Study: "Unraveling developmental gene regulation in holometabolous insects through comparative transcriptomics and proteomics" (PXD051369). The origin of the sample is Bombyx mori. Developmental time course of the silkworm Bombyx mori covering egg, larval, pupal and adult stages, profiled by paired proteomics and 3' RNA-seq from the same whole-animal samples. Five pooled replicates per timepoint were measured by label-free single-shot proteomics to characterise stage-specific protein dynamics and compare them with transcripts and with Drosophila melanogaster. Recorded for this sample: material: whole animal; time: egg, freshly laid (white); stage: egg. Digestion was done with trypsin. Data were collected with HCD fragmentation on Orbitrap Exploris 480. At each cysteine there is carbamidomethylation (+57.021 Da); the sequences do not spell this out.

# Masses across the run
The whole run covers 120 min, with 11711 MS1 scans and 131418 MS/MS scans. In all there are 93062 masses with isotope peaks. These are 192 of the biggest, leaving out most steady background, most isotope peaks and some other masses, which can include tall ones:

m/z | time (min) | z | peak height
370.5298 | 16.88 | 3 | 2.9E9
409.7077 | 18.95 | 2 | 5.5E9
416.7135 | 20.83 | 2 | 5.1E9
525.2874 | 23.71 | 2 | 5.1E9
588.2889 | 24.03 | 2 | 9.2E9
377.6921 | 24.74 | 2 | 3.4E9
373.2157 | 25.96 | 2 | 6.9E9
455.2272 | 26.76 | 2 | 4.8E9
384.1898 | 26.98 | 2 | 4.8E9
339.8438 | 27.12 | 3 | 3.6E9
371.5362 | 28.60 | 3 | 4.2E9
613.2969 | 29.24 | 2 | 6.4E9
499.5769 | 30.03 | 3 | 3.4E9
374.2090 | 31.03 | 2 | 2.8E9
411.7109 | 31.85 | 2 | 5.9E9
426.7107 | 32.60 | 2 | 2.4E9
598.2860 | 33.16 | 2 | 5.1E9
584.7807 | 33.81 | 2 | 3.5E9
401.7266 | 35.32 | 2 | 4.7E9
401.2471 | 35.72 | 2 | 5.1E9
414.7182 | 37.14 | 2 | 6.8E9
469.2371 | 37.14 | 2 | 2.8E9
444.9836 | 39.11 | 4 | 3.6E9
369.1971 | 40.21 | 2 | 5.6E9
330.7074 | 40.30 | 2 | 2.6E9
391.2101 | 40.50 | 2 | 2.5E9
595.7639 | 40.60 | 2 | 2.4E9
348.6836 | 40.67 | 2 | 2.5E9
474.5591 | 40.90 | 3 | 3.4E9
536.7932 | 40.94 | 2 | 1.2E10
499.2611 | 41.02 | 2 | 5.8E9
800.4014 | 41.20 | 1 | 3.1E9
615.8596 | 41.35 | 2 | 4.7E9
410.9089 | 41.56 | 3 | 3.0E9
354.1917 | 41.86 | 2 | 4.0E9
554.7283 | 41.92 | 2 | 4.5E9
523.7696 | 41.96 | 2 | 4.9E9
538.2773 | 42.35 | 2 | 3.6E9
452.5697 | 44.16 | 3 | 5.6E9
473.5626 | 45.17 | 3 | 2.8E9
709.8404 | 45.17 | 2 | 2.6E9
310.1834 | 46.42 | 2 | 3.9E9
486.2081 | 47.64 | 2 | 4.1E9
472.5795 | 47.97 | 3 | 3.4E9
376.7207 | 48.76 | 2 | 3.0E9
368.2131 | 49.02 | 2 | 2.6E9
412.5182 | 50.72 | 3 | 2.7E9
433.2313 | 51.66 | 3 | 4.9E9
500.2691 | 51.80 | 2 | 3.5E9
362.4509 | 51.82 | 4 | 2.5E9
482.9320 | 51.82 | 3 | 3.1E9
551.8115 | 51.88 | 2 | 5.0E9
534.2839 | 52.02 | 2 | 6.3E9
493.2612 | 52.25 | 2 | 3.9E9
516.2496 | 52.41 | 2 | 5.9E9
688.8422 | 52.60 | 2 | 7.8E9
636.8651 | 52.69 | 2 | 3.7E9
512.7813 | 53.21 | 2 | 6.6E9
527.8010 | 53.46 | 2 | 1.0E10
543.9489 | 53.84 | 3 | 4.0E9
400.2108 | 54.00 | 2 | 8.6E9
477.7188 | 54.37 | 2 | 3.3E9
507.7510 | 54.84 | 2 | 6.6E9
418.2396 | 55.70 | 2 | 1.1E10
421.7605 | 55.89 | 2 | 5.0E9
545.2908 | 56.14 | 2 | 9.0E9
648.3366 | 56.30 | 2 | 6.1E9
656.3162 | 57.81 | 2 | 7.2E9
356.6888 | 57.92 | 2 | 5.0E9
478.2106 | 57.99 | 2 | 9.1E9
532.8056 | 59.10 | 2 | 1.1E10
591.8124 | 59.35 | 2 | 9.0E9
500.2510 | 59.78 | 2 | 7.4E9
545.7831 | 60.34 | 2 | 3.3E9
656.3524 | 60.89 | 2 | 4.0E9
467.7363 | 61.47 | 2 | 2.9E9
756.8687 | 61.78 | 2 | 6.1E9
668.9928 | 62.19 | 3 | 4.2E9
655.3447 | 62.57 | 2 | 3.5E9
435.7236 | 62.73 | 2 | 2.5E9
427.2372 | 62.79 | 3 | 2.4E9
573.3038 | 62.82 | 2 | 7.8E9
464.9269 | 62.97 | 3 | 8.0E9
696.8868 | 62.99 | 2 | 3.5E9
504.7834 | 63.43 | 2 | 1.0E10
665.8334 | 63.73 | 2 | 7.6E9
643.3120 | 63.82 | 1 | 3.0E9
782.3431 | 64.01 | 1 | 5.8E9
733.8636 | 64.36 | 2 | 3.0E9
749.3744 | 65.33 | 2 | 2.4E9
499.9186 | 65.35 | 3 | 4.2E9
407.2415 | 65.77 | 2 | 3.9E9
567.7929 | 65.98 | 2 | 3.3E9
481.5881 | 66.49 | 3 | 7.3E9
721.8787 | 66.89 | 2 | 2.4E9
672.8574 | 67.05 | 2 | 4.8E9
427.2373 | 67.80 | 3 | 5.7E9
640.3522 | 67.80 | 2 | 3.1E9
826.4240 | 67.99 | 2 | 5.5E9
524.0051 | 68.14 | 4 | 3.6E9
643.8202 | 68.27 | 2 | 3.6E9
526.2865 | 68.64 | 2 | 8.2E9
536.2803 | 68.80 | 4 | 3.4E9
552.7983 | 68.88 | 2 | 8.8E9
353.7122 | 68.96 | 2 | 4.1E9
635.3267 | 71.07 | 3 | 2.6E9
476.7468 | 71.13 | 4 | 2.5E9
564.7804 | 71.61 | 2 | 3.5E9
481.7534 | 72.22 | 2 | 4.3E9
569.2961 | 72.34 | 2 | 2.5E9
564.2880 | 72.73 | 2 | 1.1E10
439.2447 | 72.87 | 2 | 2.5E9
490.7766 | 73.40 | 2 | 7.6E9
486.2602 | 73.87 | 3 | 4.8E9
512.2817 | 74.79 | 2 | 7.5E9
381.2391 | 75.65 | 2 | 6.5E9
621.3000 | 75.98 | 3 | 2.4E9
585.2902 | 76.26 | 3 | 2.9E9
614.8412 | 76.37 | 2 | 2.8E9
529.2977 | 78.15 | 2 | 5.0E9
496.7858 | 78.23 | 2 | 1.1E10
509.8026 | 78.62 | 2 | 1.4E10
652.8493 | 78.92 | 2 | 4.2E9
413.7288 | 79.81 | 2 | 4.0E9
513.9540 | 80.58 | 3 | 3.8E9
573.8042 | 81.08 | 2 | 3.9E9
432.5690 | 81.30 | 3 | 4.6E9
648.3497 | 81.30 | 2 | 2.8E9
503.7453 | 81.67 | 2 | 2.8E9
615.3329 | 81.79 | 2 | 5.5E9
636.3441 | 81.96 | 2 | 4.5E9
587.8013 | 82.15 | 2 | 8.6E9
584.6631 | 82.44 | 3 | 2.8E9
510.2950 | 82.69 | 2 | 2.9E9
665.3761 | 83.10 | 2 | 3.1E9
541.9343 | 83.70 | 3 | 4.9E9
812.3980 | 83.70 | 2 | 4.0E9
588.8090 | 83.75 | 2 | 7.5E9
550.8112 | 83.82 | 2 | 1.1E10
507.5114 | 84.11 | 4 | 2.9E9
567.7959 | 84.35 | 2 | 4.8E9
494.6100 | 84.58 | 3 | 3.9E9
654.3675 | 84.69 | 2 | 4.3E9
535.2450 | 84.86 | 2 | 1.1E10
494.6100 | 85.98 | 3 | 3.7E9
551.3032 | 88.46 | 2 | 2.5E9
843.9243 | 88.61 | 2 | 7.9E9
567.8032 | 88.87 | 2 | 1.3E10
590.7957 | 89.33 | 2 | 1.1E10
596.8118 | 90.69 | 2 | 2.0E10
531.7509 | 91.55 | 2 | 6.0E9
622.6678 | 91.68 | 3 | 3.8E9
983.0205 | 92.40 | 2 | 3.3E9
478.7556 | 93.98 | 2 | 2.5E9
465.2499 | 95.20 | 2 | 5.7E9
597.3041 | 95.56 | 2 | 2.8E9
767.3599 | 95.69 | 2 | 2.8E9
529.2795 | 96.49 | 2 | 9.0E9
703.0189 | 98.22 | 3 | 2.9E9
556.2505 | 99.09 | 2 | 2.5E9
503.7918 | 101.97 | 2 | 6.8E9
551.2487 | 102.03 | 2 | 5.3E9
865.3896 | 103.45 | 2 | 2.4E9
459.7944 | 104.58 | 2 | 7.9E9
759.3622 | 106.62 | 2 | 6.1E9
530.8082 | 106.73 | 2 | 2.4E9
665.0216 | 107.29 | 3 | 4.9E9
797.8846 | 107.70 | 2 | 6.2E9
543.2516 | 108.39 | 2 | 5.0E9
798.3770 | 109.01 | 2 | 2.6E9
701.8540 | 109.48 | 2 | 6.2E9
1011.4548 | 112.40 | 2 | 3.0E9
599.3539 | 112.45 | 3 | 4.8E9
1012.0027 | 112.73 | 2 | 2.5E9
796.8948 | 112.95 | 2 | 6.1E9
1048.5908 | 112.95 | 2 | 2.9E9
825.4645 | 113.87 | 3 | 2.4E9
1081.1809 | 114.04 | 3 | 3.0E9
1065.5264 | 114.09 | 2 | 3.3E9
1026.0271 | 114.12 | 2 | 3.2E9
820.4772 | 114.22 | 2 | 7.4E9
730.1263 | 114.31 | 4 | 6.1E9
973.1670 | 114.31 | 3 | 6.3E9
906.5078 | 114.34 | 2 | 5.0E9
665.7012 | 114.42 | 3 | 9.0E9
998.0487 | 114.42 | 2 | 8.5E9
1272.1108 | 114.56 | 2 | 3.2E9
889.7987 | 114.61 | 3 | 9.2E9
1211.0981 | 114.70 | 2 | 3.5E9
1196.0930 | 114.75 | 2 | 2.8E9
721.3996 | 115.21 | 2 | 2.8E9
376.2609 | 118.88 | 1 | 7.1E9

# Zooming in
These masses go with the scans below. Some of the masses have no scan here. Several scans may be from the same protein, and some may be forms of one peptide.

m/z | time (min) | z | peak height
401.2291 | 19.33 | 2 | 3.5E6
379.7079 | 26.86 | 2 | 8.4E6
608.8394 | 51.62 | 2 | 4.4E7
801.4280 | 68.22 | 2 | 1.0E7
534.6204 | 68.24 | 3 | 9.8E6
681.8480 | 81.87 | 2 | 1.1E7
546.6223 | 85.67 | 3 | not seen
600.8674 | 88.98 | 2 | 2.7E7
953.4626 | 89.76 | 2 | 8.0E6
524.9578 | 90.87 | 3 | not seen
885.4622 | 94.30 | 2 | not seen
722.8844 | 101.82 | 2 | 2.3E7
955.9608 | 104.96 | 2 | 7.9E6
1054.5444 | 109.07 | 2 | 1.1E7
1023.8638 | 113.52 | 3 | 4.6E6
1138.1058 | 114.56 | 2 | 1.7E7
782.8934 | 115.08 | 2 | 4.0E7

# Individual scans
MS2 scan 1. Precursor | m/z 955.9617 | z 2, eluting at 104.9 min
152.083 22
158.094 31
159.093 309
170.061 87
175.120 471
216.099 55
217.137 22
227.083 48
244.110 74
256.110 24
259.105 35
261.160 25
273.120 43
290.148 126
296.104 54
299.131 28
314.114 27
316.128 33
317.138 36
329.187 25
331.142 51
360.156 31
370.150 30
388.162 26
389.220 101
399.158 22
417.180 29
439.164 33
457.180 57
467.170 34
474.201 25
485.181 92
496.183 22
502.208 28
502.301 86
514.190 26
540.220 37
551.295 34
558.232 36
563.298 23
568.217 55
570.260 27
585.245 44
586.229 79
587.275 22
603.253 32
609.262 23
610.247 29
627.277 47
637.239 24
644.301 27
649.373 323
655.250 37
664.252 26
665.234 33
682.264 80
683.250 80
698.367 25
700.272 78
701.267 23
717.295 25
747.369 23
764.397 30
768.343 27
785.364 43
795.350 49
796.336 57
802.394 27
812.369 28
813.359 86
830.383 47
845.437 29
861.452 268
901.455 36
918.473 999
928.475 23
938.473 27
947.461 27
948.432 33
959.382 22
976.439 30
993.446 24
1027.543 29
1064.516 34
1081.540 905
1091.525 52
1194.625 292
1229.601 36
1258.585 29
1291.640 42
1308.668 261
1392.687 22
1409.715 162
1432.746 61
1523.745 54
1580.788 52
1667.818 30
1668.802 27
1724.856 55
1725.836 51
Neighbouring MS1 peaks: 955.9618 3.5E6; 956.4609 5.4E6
Top hit: WGSGNTNLYGPDFLVDR (prob. 0.99)
Source protein: Carboxyl/cholinesterase 5BL (Bmcce-5bl, D2KWC4)
Fragment annotation: 175.120 is y1; 290.148 is y2; 389.220 is y3; 502.301 is y4; 649.373 is y5; 764.397 is y6; 861.452 is y7; 918.473 is y8; 1081.540 is y9; 1194.625 is y10; 1308.668 is y11; 1409.715 is y12; 1523.745 is y13; 1580.788 is y14; 1667.818 is y15; 244.110 is b2; 331.142 is b3; 388.162 is b4; 502.208 is b5; 603.253 is b6; 717.295 is b7; 830.383 is b8; 993.446 is b9; 158.094 is y1-NH3; 273.120 is y2-NH3; 747.369 is y6-NH3; 901.455 is y8-NH3; 1064.516 is y9-NH3; 1291.640 is y11-NH3; 1392.687 is y12-NH3; 370.150 is b4-H2O; 485.181 is b5-NH3; 585.245 is b6-H2O; 586.229 is b6-NH3; 700.272 is b7-NH3; 812.369 is b8-H2O; 813.359 is b8-NH3; 802.394 is a8; 216.099 is int. NT; 259.105 is int. SGN; 261.160 is int. FL; 316.128 is int. GSGN; 329.187 is int. TNL; 360.156 is int. PDF; 417.180 is int. GPDF; 159.093 is W immonium

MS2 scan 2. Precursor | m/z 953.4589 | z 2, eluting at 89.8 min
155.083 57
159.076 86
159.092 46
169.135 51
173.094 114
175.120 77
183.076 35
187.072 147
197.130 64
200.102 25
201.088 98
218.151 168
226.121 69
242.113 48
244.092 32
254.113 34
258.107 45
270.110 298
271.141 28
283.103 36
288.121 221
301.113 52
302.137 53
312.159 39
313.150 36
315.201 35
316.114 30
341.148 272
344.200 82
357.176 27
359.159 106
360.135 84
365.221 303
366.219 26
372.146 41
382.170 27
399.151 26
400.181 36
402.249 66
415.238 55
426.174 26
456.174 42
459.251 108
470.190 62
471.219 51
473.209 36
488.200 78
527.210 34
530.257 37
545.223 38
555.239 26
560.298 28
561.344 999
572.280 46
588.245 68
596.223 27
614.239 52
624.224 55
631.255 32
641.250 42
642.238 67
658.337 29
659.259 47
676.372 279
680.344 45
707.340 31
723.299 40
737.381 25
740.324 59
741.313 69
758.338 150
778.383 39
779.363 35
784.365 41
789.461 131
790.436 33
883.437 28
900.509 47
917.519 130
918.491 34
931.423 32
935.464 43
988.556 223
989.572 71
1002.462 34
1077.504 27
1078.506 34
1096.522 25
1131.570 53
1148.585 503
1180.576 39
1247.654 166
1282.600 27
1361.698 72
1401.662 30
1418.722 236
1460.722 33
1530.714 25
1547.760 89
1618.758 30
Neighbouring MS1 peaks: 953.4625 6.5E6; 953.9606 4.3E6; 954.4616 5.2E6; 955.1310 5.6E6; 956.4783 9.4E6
Top hit: DATAEGNVCAQIDPVFAK (prob. 0.99)
Source protein: Carboxyl/cholinesterase 5BL (Bmcce-5bl, D2KWC4)
Fragment annotation: 218.151 is y2; 365.221 is y3; 561.344 is y5; 676.372 is y6; 789.461 is y7; 917.519 is y8; 988.556 is y9; 1148.585 is y10; 1247.654 is y11; 1361.698 is y12; 1418.722 is y13; 1547.760 is y14; 187.072 is b2; 288.121 is b3; 359.159 is b4; 488.200 is b5; 545.223 is b6; 758.338 is b8; 270.110 is b3-H2O; 341.148 is b4-H2O; 470.190 is b5-H2O; 527.210 is b6-H2O; 642.238 is b7-NH3; 740.324 is b8-H2O; 741.313 is b8-NH3; 159.076 is a2; 155.083 is int. AT-H2O; 169.135 is int. PV-CO; 173.094 is int. AT; 183.076 is int. AE-H2O; 197.130 is int. PV; 201.088 is int. AE; 271.141 is int. GNV; 302.137 is int. TAE; 312.159 is int. DPV; 344.200 is int. PVF; 360.135 is int. CAQ; 415.238 is int. PVFA

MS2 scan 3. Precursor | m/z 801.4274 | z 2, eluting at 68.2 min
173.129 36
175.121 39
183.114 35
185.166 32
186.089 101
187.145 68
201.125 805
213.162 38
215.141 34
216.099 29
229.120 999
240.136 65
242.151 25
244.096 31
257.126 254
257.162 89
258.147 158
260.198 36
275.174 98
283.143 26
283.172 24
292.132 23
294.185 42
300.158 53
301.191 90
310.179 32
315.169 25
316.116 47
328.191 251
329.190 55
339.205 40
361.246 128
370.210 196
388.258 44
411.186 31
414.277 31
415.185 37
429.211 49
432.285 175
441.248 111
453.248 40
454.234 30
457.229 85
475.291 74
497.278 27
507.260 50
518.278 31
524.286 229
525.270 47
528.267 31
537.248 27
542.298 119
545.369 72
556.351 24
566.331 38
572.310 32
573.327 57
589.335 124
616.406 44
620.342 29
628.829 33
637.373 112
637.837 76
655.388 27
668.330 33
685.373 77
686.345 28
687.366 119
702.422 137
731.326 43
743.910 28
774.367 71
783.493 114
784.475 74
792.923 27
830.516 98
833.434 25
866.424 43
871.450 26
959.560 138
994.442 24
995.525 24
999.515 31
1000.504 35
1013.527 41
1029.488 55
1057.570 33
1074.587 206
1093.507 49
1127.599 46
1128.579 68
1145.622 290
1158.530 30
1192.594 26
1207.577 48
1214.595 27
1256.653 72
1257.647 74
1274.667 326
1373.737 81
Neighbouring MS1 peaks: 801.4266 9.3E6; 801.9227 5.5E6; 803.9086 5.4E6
Top hit: DLVEADEKLNSLQK (prob. 0.99)
Source protein: Carboxyl/cholinesterase 5BL (Bmcce-5bl, D2KWC4)
Fragment annotation: 275.174 is y2; 388.258 is y3; 475.291 is y4; 589.335 is y5; 702.422 is y6; 830.516 is y7; 959.560 is y8; 1074.587 is y9; 1145.622 is y10; 1274.667 is y11; 637.837 is y11++; 1373.737 is y12; 687.366 is y12++; 743.910 is y13++; 229.120 is b2; 328.191 is b3; 457.229 is b4; 528.267 is b5; 1013.527 is b9; 507.260 is b9++; 1214.595 is b11; 257.162 is y2-H2O; 258.147 is y2-NH3; 572.310 is y5-NH3; 1057.570 is y9-NH3; 1256.653 is y11-H2O; 1257.647 is y11-NH3; 628.829 is y11-H2O++; 310.179 is b3-H2O; 201.125 is a2; 792.923 is prec-NH3++; 185.166 is int. LV-CO; 213.162 is int. LV; 242.151 is int. LQ; 300.158 is int. VEA; 315.169 is int. LNS; 316.116 is int. EAD; 415.185 is int. VEAD

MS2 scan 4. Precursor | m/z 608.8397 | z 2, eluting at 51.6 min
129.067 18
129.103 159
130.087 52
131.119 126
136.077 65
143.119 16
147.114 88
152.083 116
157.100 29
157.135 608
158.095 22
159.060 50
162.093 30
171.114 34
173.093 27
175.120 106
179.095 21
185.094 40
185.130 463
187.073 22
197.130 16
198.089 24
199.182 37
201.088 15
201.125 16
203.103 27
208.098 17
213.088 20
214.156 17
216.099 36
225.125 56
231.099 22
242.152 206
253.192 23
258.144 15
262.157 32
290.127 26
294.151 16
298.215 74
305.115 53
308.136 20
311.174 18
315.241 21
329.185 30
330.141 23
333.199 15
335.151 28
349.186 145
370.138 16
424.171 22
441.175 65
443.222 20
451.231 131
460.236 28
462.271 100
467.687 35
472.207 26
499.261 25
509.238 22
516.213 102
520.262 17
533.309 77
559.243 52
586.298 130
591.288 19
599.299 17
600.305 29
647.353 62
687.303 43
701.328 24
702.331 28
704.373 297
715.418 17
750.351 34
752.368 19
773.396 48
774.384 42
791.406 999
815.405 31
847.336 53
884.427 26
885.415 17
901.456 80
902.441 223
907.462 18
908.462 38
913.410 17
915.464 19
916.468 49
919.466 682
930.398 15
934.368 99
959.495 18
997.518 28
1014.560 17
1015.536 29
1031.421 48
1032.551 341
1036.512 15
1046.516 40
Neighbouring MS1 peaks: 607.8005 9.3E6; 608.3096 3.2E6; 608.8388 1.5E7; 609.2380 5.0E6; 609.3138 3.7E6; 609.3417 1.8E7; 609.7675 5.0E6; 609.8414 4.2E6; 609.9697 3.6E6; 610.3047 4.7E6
Top hit: AIIQSGNALSSR (prob. 0.99)
Source protein: Carboxyl/cholinesterase 5BL (Bmcce-5bl, D2KWC4)
Fragment annotation: 175.120 is y1; 349.186 is y3; 462.271 is y4; 533.309 is y5; 647.353 is y6; 704.373 is y7; 791.406 is y8; 919.466 is y9; 460.236 is y9++; 1032.551 is y10; 185.130 is b2; 298.215 is b3; 158.095 is y1-NH3; 773.396 is y8-H2O; 774.384 is y8-NH3; 901.456 is y9-H2O; 902.441 is y9-NH3; 451.231 is y9-H2O++; 157.135 is a2; 198.089 is int. QS-H2O; 201.125 is int. LS; 214.156 is int. IQ-CO; 216.099 is int. QS; 242.152 is int. IQ; 311.174 is int. IQS-H2O; 329.185 is int. IQS; 330.141 is int. SGNA

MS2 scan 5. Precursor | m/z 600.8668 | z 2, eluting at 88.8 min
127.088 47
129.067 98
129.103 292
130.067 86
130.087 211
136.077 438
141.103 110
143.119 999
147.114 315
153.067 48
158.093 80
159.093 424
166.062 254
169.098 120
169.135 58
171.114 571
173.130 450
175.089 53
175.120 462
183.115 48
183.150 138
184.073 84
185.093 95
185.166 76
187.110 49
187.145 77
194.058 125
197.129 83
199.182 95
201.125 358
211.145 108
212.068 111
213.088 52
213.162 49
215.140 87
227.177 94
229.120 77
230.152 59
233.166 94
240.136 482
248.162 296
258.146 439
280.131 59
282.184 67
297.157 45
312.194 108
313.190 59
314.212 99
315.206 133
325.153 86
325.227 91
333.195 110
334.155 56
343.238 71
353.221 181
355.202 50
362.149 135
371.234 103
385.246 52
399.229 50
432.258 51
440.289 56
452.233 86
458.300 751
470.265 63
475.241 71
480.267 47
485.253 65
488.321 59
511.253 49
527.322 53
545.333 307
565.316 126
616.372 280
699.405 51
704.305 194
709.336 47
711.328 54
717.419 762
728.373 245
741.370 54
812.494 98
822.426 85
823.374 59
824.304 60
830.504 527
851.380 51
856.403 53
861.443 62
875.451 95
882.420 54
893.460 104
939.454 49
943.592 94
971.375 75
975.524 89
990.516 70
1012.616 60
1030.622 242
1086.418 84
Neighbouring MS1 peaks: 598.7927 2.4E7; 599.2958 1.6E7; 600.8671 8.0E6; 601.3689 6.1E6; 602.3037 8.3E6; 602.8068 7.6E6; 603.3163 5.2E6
Top hit: AVSLLTASPLTK (prob. 0.99)
Source protein: Carboxyl/cholinesterase 5BL (Bmcce-5bl, D2KWC4)
Fragment annotation: 147.114 is y1; 248.162 is y2; 458.300 is y4; 545.333 is y5; 616.372 is y6; 717.419 is y7; 830.504 is y8; 943.592 is y9; 1030.622 is y10; 171.114 is b2; 258.146 is b3; 371.234 is b4; 129.103 is y1-H2O; 130.087 is y1-NH3; 343.238 is y3-H2O; 440.289 is y4-H2O; 527.322 is y5-H2O; 699.405 is y7-H2O; 812.494 is y8-H2O; 1012.616 is y10-H2O; 240.136 is b3-H2O; 353.221 is b4-H2O; 143.119 is a2; 230.152 is a3; 169.098 is int. VS-H2O; 173.130 is int. SL-CO; 183.115 is int. SL-H2O; 183.150 is int. PL-CO; 185.093 is int. SP; 187.110 is int. VS; 187.145 is int. LT-CO; 197.129 is int. LT-H2O; 199.182 is int. LL-CO; 201.125 is int. SL; 211.145 is int. PL; 215.140 is int. LT; 227.177 is int. LL; 312.194 is int. PLT; 314.212 is int. SLL; 399.229 is int. SPLT

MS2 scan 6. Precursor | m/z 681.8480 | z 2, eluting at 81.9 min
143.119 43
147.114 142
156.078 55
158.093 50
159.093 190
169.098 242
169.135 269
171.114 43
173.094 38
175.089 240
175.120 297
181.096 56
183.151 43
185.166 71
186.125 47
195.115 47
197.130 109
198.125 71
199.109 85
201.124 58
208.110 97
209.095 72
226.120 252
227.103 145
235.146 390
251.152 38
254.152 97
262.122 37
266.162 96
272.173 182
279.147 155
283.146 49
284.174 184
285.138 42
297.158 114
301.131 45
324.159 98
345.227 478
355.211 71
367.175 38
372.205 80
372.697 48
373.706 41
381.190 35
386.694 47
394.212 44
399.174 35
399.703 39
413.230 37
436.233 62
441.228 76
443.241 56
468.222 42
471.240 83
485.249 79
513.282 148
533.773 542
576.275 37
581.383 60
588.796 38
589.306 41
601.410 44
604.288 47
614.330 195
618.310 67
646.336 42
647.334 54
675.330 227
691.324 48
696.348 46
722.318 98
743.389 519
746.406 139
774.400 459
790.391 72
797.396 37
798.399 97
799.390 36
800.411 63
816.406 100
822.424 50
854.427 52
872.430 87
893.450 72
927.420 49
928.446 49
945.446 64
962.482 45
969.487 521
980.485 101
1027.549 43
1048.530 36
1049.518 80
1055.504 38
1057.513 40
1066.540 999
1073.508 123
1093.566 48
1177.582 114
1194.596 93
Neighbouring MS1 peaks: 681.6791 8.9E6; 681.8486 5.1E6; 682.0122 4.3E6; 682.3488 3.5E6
Top hit: APQPPEPWDGIR (prob. 0.99)
Source protein: Carboxyl/cholinesterase 5BL (Bmcce-5bl, D2KWC4)
Fragment annotation: 175.120 is y1; 345.227 is y3; 646.336 is y5; 743.389 is y6; 872.430 is y7; 969.487 is y8; 485.249 is y8++; 1066.540 is y9; 533.773 is y9++; 1194.596 is y10; 169.098 is b2; 297.158 is b3; 394.212 is b4; 158.093 is y1-NH3; 854.427 is y7-H2O; 1048.530 is y9-H2O; 1049.518 is y9-NH3; 1177.582 is y10-NH3; 588.796 is y10-H2O++; 279.147 is b3-H2O; 143.119 is int. GI-CO; 171.114 is int. GI; 195.115 is int. PP; 198.125 is int. PQ-CO; 199.109 is int. PE-CO; 209.095 is int. PE-H2O; 226.120 is int. PQ; 227.103 is int. PE; 324.159 is int. PPE; 722.318 is int. PPEPWD; 159.093 is W immonium

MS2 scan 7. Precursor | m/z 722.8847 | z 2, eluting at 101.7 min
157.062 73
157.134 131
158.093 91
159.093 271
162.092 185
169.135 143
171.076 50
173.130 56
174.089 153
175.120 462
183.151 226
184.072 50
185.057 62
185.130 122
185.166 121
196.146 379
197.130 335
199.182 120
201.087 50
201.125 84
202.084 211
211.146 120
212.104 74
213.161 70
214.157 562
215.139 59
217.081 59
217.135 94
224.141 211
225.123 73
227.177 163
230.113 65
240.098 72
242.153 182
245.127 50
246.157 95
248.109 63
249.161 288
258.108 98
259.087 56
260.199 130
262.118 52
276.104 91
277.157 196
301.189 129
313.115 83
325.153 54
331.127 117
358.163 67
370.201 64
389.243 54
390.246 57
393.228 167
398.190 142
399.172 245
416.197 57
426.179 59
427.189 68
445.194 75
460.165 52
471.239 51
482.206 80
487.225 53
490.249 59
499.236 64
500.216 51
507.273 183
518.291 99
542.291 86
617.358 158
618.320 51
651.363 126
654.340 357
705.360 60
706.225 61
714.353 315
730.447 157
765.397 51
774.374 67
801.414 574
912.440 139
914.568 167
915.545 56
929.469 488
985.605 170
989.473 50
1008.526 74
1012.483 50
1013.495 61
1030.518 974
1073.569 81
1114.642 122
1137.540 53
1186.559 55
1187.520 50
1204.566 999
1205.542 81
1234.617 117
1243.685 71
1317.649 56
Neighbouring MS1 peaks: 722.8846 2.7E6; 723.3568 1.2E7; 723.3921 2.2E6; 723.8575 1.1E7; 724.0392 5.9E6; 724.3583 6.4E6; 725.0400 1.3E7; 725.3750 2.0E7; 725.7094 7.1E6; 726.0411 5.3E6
Top hit: NSEEALAIVEEIK (prob. 0.99)
Source protein: Carboxyl/cholinesterase 5BL (Bmcce-5bl, D2KWC4)
Fragment annotation: 260.199 is y2; 389.243 is y3; 518.291 is y4; 617.358 is y5; 730.447 is y6; 914.568 is y8; 985.605 is y9; 1114.642 is y10; 1243.685 is y11; 202.084 is b2; 331.127 is b3; 460.165 is b4; 184.072 is b2-H2O; 185.057 is b2-NH3; 313.115 is b3-H2O; 174.089 is a2

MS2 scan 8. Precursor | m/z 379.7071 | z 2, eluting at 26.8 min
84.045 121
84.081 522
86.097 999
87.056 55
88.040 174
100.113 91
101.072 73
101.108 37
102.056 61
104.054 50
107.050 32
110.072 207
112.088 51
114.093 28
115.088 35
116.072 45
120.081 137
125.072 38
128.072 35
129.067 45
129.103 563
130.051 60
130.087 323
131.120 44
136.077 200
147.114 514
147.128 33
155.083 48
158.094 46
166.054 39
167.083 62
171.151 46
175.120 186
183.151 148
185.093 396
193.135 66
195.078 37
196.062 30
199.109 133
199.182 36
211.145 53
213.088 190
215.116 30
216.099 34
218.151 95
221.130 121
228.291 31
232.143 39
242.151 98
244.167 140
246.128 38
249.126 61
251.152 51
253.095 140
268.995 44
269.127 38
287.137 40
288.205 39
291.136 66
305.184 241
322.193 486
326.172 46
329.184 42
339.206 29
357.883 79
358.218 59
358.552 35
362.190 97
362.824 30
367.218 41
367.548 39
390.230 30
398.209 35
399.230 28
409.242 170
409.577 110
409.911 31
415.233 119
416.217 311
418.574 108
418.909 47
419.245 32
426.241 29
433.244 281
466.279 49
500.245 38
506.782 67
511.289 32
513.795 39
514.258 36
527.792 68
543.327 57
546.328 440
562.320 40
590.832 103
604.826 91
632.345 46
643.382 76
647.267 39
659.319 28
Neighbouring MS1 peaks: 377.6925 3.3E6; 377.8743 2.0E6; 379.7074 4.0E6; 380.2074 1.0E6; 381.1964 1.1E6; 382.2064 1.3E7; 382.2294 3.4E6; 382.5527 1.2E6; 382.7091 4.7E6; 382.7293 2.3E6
Top hit: DPLQSAK (prob. 0.99)
Source protein: Carboxyl/cholinesterase 5BL (Bmcce-5bl, D2KWC4)
Fragment annotation: 147.114 is y1; 218.151 is y2; 305.184 is y3; 433.244 is y4; 546.328 is y5; 643.382 is y6; 322.193 is y6++; 213.088 is b2; 326.172 is b3; 129.103 is y1-H2O; 130.087 is y1-NH3; 415.233 is y4-H2O; 416.217 is y4-NH3; 195.078 is b2-H2O; 88.040 is a1; 185.093 is a2; 183.151 is int. PL-CO; 211.145 is int. PL; 216.099 is int. QS; 242.151 is int. LQ; 269.127 is int. QSA-H2O; 287.137 is int. QSA; 329.184 is int. LQS; 339.206 is int. PLQ; 84.045 is Q-NH3 immonium; 84.081 is K-NH3 immonium; 86.097 is L/I immonium; 101.072 is Q immonium; 101.108 is K immonium

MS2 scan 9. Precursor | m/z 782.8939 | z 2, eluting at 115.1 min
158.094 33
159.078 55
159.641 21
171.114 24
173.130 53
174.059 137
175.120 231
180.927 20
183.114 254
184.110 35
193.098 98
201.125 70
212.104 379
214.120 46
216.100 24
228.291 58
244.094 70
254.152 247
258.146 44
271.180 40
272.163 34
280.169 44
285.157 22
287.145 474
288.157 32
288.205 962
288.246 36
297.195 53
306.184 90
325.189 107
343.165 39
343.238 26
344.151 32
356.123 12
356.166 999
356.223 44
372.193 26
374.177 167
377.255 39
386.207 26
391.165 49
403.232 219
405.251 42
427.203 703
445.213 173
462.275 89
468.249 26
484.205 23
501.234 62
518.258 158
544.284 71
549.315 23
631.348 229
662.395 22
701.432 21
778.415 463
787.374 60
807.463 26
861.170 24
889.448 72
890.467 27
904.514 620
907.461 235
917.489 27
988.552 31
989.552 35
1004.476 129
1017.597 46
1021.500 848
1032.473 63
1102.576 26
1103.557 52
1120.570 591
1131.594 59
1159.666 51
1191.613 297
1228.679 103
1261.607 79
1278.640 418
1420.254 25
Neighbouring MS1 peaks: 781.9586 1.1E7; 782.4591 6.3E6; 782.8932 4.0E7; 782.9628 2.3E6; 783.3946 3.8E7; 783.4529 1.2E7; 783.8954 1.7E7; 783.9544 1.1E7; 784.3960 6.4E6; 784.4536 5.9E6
Top hit: [+42.0106]-MISAVNEFLDDLR (prob. 0.99)
Source protein: Carboxyl/cholinesterase 5BL (Bmcce-5bl, D2KWC4)
Fragment annotation: 175.120 is y1; 288.205 is y2; 403.232 is y3; 518.258 is y4; 631.348 is y5; 778.415 is y6; 907.461 is y7; 1021.500 is y8; 1120.570 is y9; 1191.613 is y10; 1278.640 is y11; 174.059 is b1; 287.145 is b2; 374.177 is b3; 445.213 is b4; 544.284 is b5; 787.374 is b7; 158.094 is y1-NH3; 271.180 is y2-NH3; 386.207 is y3-NH3; 501.234 is y4-NH3; 889.448 is y7-H2O; 1004.476 is y8-NH3; 1261.607 is y11-NH3; 356.166 is b3-H2O; 427.203 is b4-H2O; 159.078 is int. SA; 171.114 is int. AV; 173.130 is int. IS-CO; 183.114 is int. IS-H2O; 201.125 is int. IS; 214.120 is int. VN; 216.100 is int. NE-CO; 244.094 is int. NE; 254.152 is int. ISA-H2O; 258.146 is int. SAV; 272.163 is int. ISA; 285.157 is int. AVN; 343.165 is int. VNE; 372.193 is int. SAVN; 391.165 is int. NEF

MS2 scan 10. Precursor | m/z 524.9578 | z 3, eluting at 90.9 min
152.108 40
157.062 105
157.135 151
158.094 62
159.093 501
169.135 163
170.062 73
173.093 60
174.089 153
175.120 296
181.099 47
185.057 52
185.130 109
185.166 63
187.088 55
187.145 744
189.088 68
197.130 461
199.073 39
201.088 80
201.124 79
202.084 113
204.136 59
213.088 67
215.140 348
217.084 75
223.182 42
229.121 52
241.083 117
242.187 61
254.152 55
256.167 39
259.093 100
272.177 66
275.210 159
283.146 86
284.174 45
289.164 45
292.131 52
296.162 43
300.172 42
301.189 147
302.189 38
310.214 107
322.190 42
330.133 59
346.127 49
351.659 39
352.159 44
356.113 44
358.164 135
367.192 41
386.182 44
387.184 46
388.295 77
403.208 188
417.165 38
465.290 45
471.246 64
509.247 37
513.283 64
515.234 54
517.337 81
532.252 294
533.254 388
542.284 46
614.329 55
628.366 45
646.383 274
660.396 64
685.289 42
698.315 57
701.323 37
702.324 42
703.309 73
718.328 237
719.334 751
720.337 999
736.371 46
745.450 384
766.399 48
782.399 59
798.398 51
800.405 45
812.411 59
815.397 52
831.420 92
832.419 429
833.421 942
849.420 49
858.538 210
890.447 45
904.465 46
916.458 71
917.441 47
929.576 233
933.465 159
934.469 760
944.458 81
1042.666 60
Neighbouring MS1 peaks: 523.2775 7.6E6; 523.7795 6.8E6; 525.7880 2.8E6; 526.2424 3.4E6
Compared with scan 7, this peptide measures about 128.10 Da heavier. Shared peaks include scan 7's b2. Shifted by that mass: scan 7's y2 to 388.295 (y3 here), y3 to 517.337 (y4 here), y4 to 646.383 (y5 here), y5 to 745.450 (y6 here), y6 to 858.538 (y7 here).
Top hit: NSEEALAIVEEIKK (prob. 0.90)
Source protein: Carboxyl/cholinesterase 5BL (Bmcce-5bl, D2KWC4)
Fragment annotation: 275.210 is y2; 388.295 is y3; 517.337 is y4; 646.383 is y5; 745.450 is y6; 858.538 is y7; 929.576 is y8; 465.290 is y8++; 1042.666 is y9; 202.084 is b2; 628.366 is y5-H2O; 185.057 is b2-NH3; 174.089 is a2

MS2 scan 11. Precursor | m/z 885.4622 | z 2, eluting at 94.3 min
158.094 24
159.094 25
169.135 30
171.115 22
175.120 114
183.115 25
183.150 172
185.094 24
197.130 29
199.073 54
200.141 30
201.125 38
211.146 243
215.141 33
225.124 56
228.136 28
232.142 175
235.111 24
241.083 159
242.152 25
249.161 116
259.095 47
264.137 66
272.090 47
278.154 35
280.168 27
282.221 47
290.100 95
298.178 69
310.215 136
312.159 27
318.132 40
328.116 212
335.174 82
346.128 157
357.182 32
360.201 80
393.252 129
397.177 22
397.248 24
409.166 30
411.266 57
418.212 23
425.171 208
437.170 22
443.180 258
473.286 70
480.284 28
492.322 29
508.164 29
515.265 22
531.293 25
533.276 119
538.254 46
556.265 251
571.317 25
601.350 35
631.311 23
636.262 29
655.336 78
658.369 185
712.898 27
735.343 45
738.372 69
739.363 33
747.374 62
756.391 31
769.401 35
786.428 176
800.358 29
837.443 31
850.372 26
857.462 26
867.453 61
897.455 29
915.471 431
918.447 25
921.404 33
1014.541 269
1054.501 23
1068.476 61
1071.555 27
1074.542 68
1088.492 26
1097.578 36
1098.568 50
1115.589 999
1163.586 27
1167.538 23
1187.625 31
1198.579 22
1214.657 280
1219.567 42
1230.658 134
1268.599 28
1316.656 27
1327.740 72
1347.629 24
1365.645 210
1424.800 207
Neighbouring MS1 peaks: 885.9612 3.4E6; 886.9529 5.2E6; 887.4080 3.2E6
Top hit: [+42.0106]-SESPLVTVEQGQLQGR (prob. 0.99)
Source protein: Carboxyl/cholinesterase 5BL (Bmcce-5bl, D2KWC4)
Fragment annotation: 175.120 is y1; 232.142 is y2; 360.201 is y3; 473.286 is y4; 601.350 is y5; 658.369 is y6; 786.428 is y7; 915.471 is y8; 1014.541 is y9; 1115.589 is y10; 1214.657 is y11; 1327.740 is y12; 1424.800 is y13; 712.898 is y13++; 259.095 is b2; 346.128 is b3; 443.180 is b4; 556.265 is b5; 655.336 is b6; 158.094 is y1-NH3; 769.401 is y7-NH3; 897.455 is y8-H2O; 1097.578 is y10-H2O; 1098.568 is y10-NH3; 241.083 is b2-H2O; 328.116 is b3-H2O; 425.171 is b4-H2O; 538.254 is b5-H2O; 738.372 is b7-H2O; 837.443 is b8-H2O; 318.132 is a3; 183.115 is int. VT-H2O; 183.150 is int. PL-CO; 185.094 is int. SP; 201.125 is int. VT; 211.146 is int. PL; 242.152 is int. QL; 280.168 is int. SPL-H2O; 298.178 is int. SPL; 310.215 is int. PLV; 357.182 is int. VEQ; 397.248 is int. SPLV; 411.266 is int. PLVT

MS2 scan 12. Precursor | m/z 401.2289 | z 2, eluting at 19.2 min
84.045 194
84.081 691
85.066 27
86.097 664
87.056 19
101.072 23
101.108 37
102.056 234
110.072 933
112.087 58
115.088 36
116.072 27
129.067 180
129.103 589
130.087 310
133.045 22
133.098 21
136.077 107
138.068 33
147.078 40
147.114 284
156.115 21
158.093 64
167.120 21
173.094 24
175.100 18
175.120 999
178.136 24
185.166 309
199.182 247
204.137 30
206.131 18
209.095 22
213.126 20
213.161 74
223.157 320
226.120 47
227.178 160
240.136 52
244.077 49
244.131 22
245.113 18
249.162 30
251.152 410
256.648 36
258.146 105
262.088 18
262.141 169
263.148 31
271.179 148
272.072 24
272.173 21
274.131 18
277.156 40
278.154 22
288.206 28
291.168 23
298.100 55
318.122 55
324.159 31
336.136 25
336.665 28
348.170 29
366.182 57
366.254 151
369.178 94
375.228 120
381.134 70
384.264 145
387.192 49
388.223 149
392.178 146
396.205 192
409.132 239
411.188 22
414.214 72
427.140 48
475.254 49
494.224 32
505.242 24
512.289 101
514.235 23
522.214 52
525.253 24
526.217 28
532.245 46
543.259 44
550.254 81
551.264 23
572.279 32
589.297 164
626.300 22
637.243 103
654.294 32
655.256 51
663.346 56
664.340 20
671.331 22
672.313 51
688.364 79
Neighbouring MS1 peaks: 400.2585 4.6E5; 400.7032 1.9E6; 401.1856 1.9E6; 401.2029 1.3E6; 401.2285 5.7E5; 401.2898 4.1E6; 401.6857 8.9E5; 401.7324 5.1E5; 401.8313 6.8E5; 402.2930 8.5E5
Top hit: IVNSPSGK (prob. 0.98)
Source protein: Carboxyl/cholinesterase 5BL (Bmcce-5bl, D2KWC4)
Fragment annotation: 147.114 is y1; 204.137 is y2; 291.168 is y3; 388.223 is y4; 475.254 is y5; 589.297 is y6; 688.364 is y7; 213.161 is b2; 129.103 is y1-H2O; 130.087 is y1-NH3; 185.166 is a2; 84.081 is K-NH3 immonium; 86.097 is L/I immonium; 87.056 is N immonium; 101.108 is K immonium

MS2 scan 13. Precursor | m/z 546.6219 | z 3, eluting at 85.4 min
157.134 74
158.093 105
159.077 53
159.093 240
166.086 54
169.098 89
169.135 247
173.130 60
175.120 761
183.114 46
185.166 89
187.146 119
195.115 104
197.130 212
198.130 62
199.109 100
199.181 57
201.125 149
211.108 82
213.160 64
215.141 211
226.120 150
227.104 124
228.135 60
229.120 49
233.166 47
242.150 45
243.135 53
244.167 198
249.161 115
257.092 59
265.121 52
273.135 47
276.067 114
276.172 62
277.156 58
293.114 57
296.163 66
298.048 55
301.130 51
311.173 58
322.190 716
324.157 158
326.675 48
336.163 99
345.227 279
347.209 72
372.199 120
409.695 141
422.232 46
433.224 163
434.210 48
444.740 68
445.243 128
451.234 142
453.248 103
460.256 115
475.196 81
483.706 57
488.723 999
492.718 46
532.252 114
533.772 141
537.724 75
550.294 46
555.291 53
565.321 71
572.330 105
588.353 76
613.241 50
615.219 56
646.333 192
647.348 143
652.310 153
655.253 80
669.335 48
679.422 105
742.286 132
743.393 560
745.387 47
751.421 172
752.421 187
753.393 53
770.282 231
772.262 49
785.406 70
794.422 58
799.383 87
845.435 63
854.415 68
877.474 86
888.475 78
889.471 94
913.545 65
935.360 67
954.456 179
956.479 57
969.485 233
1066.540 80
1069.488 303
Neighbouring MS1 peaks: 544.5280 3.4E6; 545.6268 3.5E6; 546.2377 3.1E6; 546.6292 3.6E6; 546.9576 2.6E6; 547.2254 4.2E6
Against scan 6, this peptide measures about 275.16 Da heavier. The peaks in common include scan 6's y1, y3, y5, y6, y8, y9 and y9++. Moved by the same mass: scan 6's b3 to 572.330 (b5 here).
Top hit: FKAPQPPEPWDGIR (prob. 0.99)
Source protein: Carboxyl/cholinesterase 5BL (Bmcce-5bl, D2KWC4)
Fragment annotation: 175.120 is y1; 345.227 is y3; 460.256 is y4; 646.333 is y5; 743.393 is y6; 372.199 is y6++; 969.485 is y8; 1066.540 is y9; 533.772 is y9++; 276.172 is b2; 347.209 is b3; 572.330 is b5; 158.093 is y1-NH3; 854.415 is y7-H2O; 555.291 is b5-NH3; 326.675 is b6-NH3++; 877.474 is b8-H2O; 324.157 is int. PPE; 159.093 is W immonium

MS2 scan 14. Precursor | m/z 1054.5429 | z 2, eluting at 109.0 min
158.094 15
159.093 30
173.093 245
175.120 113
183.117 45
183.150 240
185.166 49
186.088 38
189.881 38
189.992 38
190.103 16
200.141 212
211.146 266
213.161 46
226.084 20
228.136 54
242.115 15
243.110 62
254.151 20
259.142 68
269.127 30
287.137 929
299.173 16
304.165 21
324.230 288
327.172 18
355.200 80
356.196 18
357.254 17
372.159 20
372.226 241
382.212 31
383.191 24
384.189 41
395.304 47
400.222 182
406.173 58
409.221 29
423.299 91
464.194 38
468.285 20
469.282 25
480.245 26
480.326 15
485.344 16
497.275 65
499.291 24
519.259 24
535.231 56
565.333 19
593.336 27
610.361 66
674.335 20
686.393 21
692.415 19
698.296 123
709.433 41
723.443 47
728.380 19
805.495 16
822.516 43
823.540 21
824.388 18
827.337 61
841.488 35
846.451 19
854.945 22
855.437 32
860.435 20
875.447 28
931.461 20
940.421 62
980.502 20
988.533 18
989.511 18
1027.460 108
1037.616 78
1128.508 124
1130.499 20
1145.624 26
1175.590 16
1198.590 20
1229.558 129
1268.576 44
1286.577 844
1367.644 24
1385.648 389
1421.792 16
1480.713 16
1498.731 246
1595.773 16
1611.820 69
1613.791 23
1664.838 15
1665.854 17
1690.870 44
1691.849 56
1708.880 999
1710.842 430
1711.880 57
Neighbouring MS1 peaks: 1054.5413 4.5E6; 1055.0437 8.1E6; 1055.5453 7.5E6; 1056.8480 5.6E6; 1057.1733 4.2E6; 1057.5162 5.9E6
Top hit: TANIPILVGTTSLEYACER (prob. 0.99)
Source protein: Carboxyl/cholinesterase 5BL (Bmcce-5bl, D2KWC4)
Fragment annotation: 175.120 is y1; 304.165 is y2; 464.194 is y3; 535.231 is y4; 698.296 is y5; 827.337 is y6; 940.421 is y7; 1027.460 is y8; 1128.508 is y9; 1229.558 is y10; 1286.577 is y11; 1385.648 is y12; 1498.731 is y13; 1611.820 is y14; 1708.880 is y15; 854.945 is y15++; 173.093 is b2; 287.137 is b3; 400.222 is b4; 497.275 is b5; 610.361 is b6; 723.443 is b7; 822.516 is b8; 158.094 is y1-NH3; 1268.576 is y11-H2O; 1367.644 is y12-H2O; 1480.713 is y13-H2O; 1690.870 is y15-H2O; 1691.849 is y15-NH3; 269.127 is b3-H2O; 382.212 is b4-H2O; 383.191 is b4-NH3; 480.245 is b5-NH3; 593.336 is b6-NH3; 805.495 is b8-NH3; 259.142 is a3; 372.226 is a4; 469.282 is a5; 183.150 is int. IP-CO; 185.166 is int. LV-CO; 186.088 is int. AN; 200.141 is int. NI-CO; 211.146 is int. IP; 213.161 is int. LV; 228.136 is int. NI; 299.173 is int. ANI; 324.230 is int. IPI; 423.299 is int. PILV

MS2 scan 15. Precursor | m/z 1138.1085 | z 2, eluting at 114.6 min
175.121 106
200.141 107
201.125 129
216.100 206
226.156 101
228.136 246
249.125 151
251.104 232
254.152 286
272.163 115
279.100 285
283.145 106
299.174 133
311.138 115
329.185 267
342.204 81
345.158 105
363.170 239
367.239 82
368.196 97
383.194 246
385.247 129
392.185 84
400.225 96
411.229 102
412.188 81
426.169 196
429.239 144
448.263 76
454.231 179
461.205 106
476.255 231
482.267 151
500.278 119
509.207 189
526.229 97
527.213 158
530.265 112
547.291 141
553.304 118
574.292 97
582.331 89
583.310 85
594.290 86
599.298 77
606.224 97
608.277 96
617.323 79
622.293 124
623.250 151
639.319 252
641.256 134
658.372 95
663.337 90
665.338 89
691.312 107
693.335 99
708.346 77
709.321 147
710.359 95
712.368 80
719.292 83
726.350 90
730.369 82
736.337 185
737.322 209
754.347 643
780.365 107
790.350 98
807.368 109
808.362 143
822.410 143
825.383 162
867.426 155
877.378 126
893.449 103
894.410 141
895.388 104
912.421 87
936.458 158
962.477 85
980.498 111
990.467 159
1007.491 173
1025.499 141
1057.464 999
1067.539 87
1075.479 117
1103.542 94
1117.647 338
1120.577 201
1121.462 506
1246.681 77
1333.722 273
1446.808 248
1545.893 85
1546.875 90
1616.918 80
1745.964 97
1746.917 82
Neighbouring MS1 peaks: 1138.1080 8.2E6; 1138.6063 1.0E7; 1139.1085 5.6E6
Top hit: EFPGVEAVISEPFINILTSGR (prob. 0.90)
Source protein: Carboxyl/cholinesterase 5BL (Bmcce-5bl, D2KWC4)
Fragment annotation: 175.121 is y1; 1117.647 is y10; 1246.681 is y11; 1333.722 is y12; 1446.808 is y13; 1545.893 is y14; 1616.918 is y15; 1745.964 is y16; 530.265 is b5; 249.125 is a2

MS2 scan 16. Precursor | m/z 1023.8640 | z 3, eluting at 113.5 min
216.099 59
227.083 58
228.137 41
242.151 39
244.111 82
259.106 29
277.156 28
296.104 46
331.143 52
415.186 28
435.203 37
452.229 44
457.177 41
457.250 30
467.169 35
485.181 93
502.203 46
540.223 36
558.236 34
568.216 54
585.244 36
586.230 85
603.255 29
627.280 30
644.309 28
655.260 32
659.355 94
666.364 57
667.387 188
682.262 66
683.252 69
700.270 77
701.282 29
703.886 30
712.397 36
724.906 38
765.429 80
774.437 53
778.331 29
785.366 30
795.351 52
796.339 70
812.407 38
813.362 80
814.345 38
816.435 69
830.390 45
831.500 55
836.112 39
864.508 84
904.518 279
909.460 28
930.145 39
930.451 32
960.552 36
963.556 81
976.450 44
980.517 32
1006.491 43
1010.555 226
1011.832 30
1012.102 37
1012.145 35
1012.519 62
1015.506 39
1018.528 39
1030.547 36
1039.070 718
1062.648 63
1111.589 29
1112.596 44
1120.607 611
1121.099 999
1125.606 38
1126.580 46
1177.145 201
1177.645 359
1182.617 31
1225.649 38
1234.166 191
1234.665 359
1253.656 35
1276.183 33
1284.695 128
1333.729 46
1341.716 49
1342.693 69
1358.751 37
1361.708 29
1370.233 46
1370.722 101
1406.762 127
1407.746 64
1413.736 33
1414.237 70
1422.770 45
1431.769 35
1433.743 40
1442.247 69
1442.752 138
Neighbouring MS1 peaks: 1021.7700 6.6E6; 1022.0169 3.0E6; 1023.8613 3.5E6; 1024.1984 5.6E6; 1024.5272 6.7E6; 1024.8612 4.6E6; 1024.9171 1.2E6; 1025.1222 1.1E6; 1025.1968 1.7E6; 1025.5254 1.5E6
Relative to scan 1, the neutral mass is about 1158.66 Da heavier. Shared peaks include that scan's b2, b3, b5, b6 and b8.
Top hit: WGSGNTNLYGPDFLVDRDVVVVTINYR (prob. 0.90)
Source protein: Carboxyl/cholinesterase 5BL (Bmcce-5bl, D2KWC4)
Fragment annotation: 452.229 is y3; 666.364 is y5; 765.429 is y6; 864.508 is y7; 963.556 is y8; 1062.648 is y9; 667.387 is y11++; 724.906 is y12++; 774.437 is y13++; 904.518 is y15++; 1010.555 is y17++; 1039.070 is y18++; 1120.607 is y19++; 1177.145 is y20++; 1234.166 is y21++; 1284.695 is y22++; 1341.716 is y23++; 1370.233 is y24++; 1413.736 is y25++; 1442.247 is y26++; 244.111 is b2; 331.143 is b3; 502.203 is b5; 603.255 is b6; 830.390 is b8; 435.203 is y3-NH3; 1431.769 is y12-NH3; 1030.547 is y18-NH3++; 1111.589 is y19-H2O++; 1225.649 is y21-NH3++; 1276.183 is y22-NH3++; 1361.708 is y24-NH3++; 1433.743 is y26-NH3++; 485.181 is b5-NH3; 585.244 is b6-H2O; 586.230 is b6-NH3; 700.270 is b7-NH3; 813.362 is b8-NH3; 216.099 is int. NT; 228.137 is int. NL; 259.106 is int. SGN; 277.156 is int. LY; 1121.099 is y19++ isotope; 1177.645 is y20++ isotope; 1234.665 is y21++ isotope; 1414.237 is y25++ isotope; 1442.752 is y26++ isotope

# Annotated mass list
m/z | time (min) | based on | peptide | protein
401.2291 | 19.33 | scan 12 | IVNSPSGK | Bmcce-5bl
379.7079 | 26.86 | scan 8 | DPLQSAK | Bmcce-5bl
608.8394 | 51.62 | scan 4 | AIIQSGNALSSR | Bmcce-5bl
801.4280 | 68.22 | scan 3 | DLVEADEKLNSLQK | Bmcce-5bl
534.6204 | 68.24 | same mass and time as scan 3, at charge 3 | DLVEADEKLNSLQK | Bmcce-5bl
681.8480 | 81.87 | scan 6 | APQPPEPWDGIR | Bmcce-5bl
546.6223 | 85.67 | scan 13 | FKAPQPPEPWDGIR | Bmcce-5bl
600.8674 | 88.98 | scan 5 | AVSLLTASPLTK | Bmcce-5bl
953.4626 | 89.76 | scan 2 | DATAEGNVCAQIDPVFAK | Bmcce-5bl
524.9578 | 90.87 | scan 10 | NSEEALAIVEEIKK | Bmcce-5bl
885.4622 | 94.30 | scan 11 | [+42.0106]-SESPLVTVEQGQLQGR | Bmcce-5bl
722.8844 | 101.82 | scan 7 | NSEEALAIVEEIK | Bmcce-5bl
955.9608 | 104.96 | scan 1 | WGSGNTNLYGPDFLVDR | Bmcce-5bl
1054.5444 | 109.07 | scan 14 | TANIPILVGTTSLEYACER | Bmcce-5bl
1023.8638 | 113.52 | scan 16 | WGSGNTNLYGPDFLVDRDVVVVTINYR | Bmcce-5bl
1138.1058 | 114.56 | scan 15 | EFPGVEAVISEPFINILTSGR | Bmcce-5bl
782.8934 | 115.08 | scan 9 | [+42.0106]-MISAVNEFLDDLR | Bmcce-5bl

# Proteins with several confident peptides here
- Scans 1, 2, 3, 4, 5, 6, 7, 8, 9, 10, 11, 12, 13, 14, 15 and 16: 16 peptides of Carboxyl/cholinesterase 5BL (Bmcce-5bl, D2KWC4). These scans cover residues 1-13, 18-41, 61-92, 128-154, 209-220, 226-237, 242-248, 275-288, 304-343 and 361-374 of its 756 residues.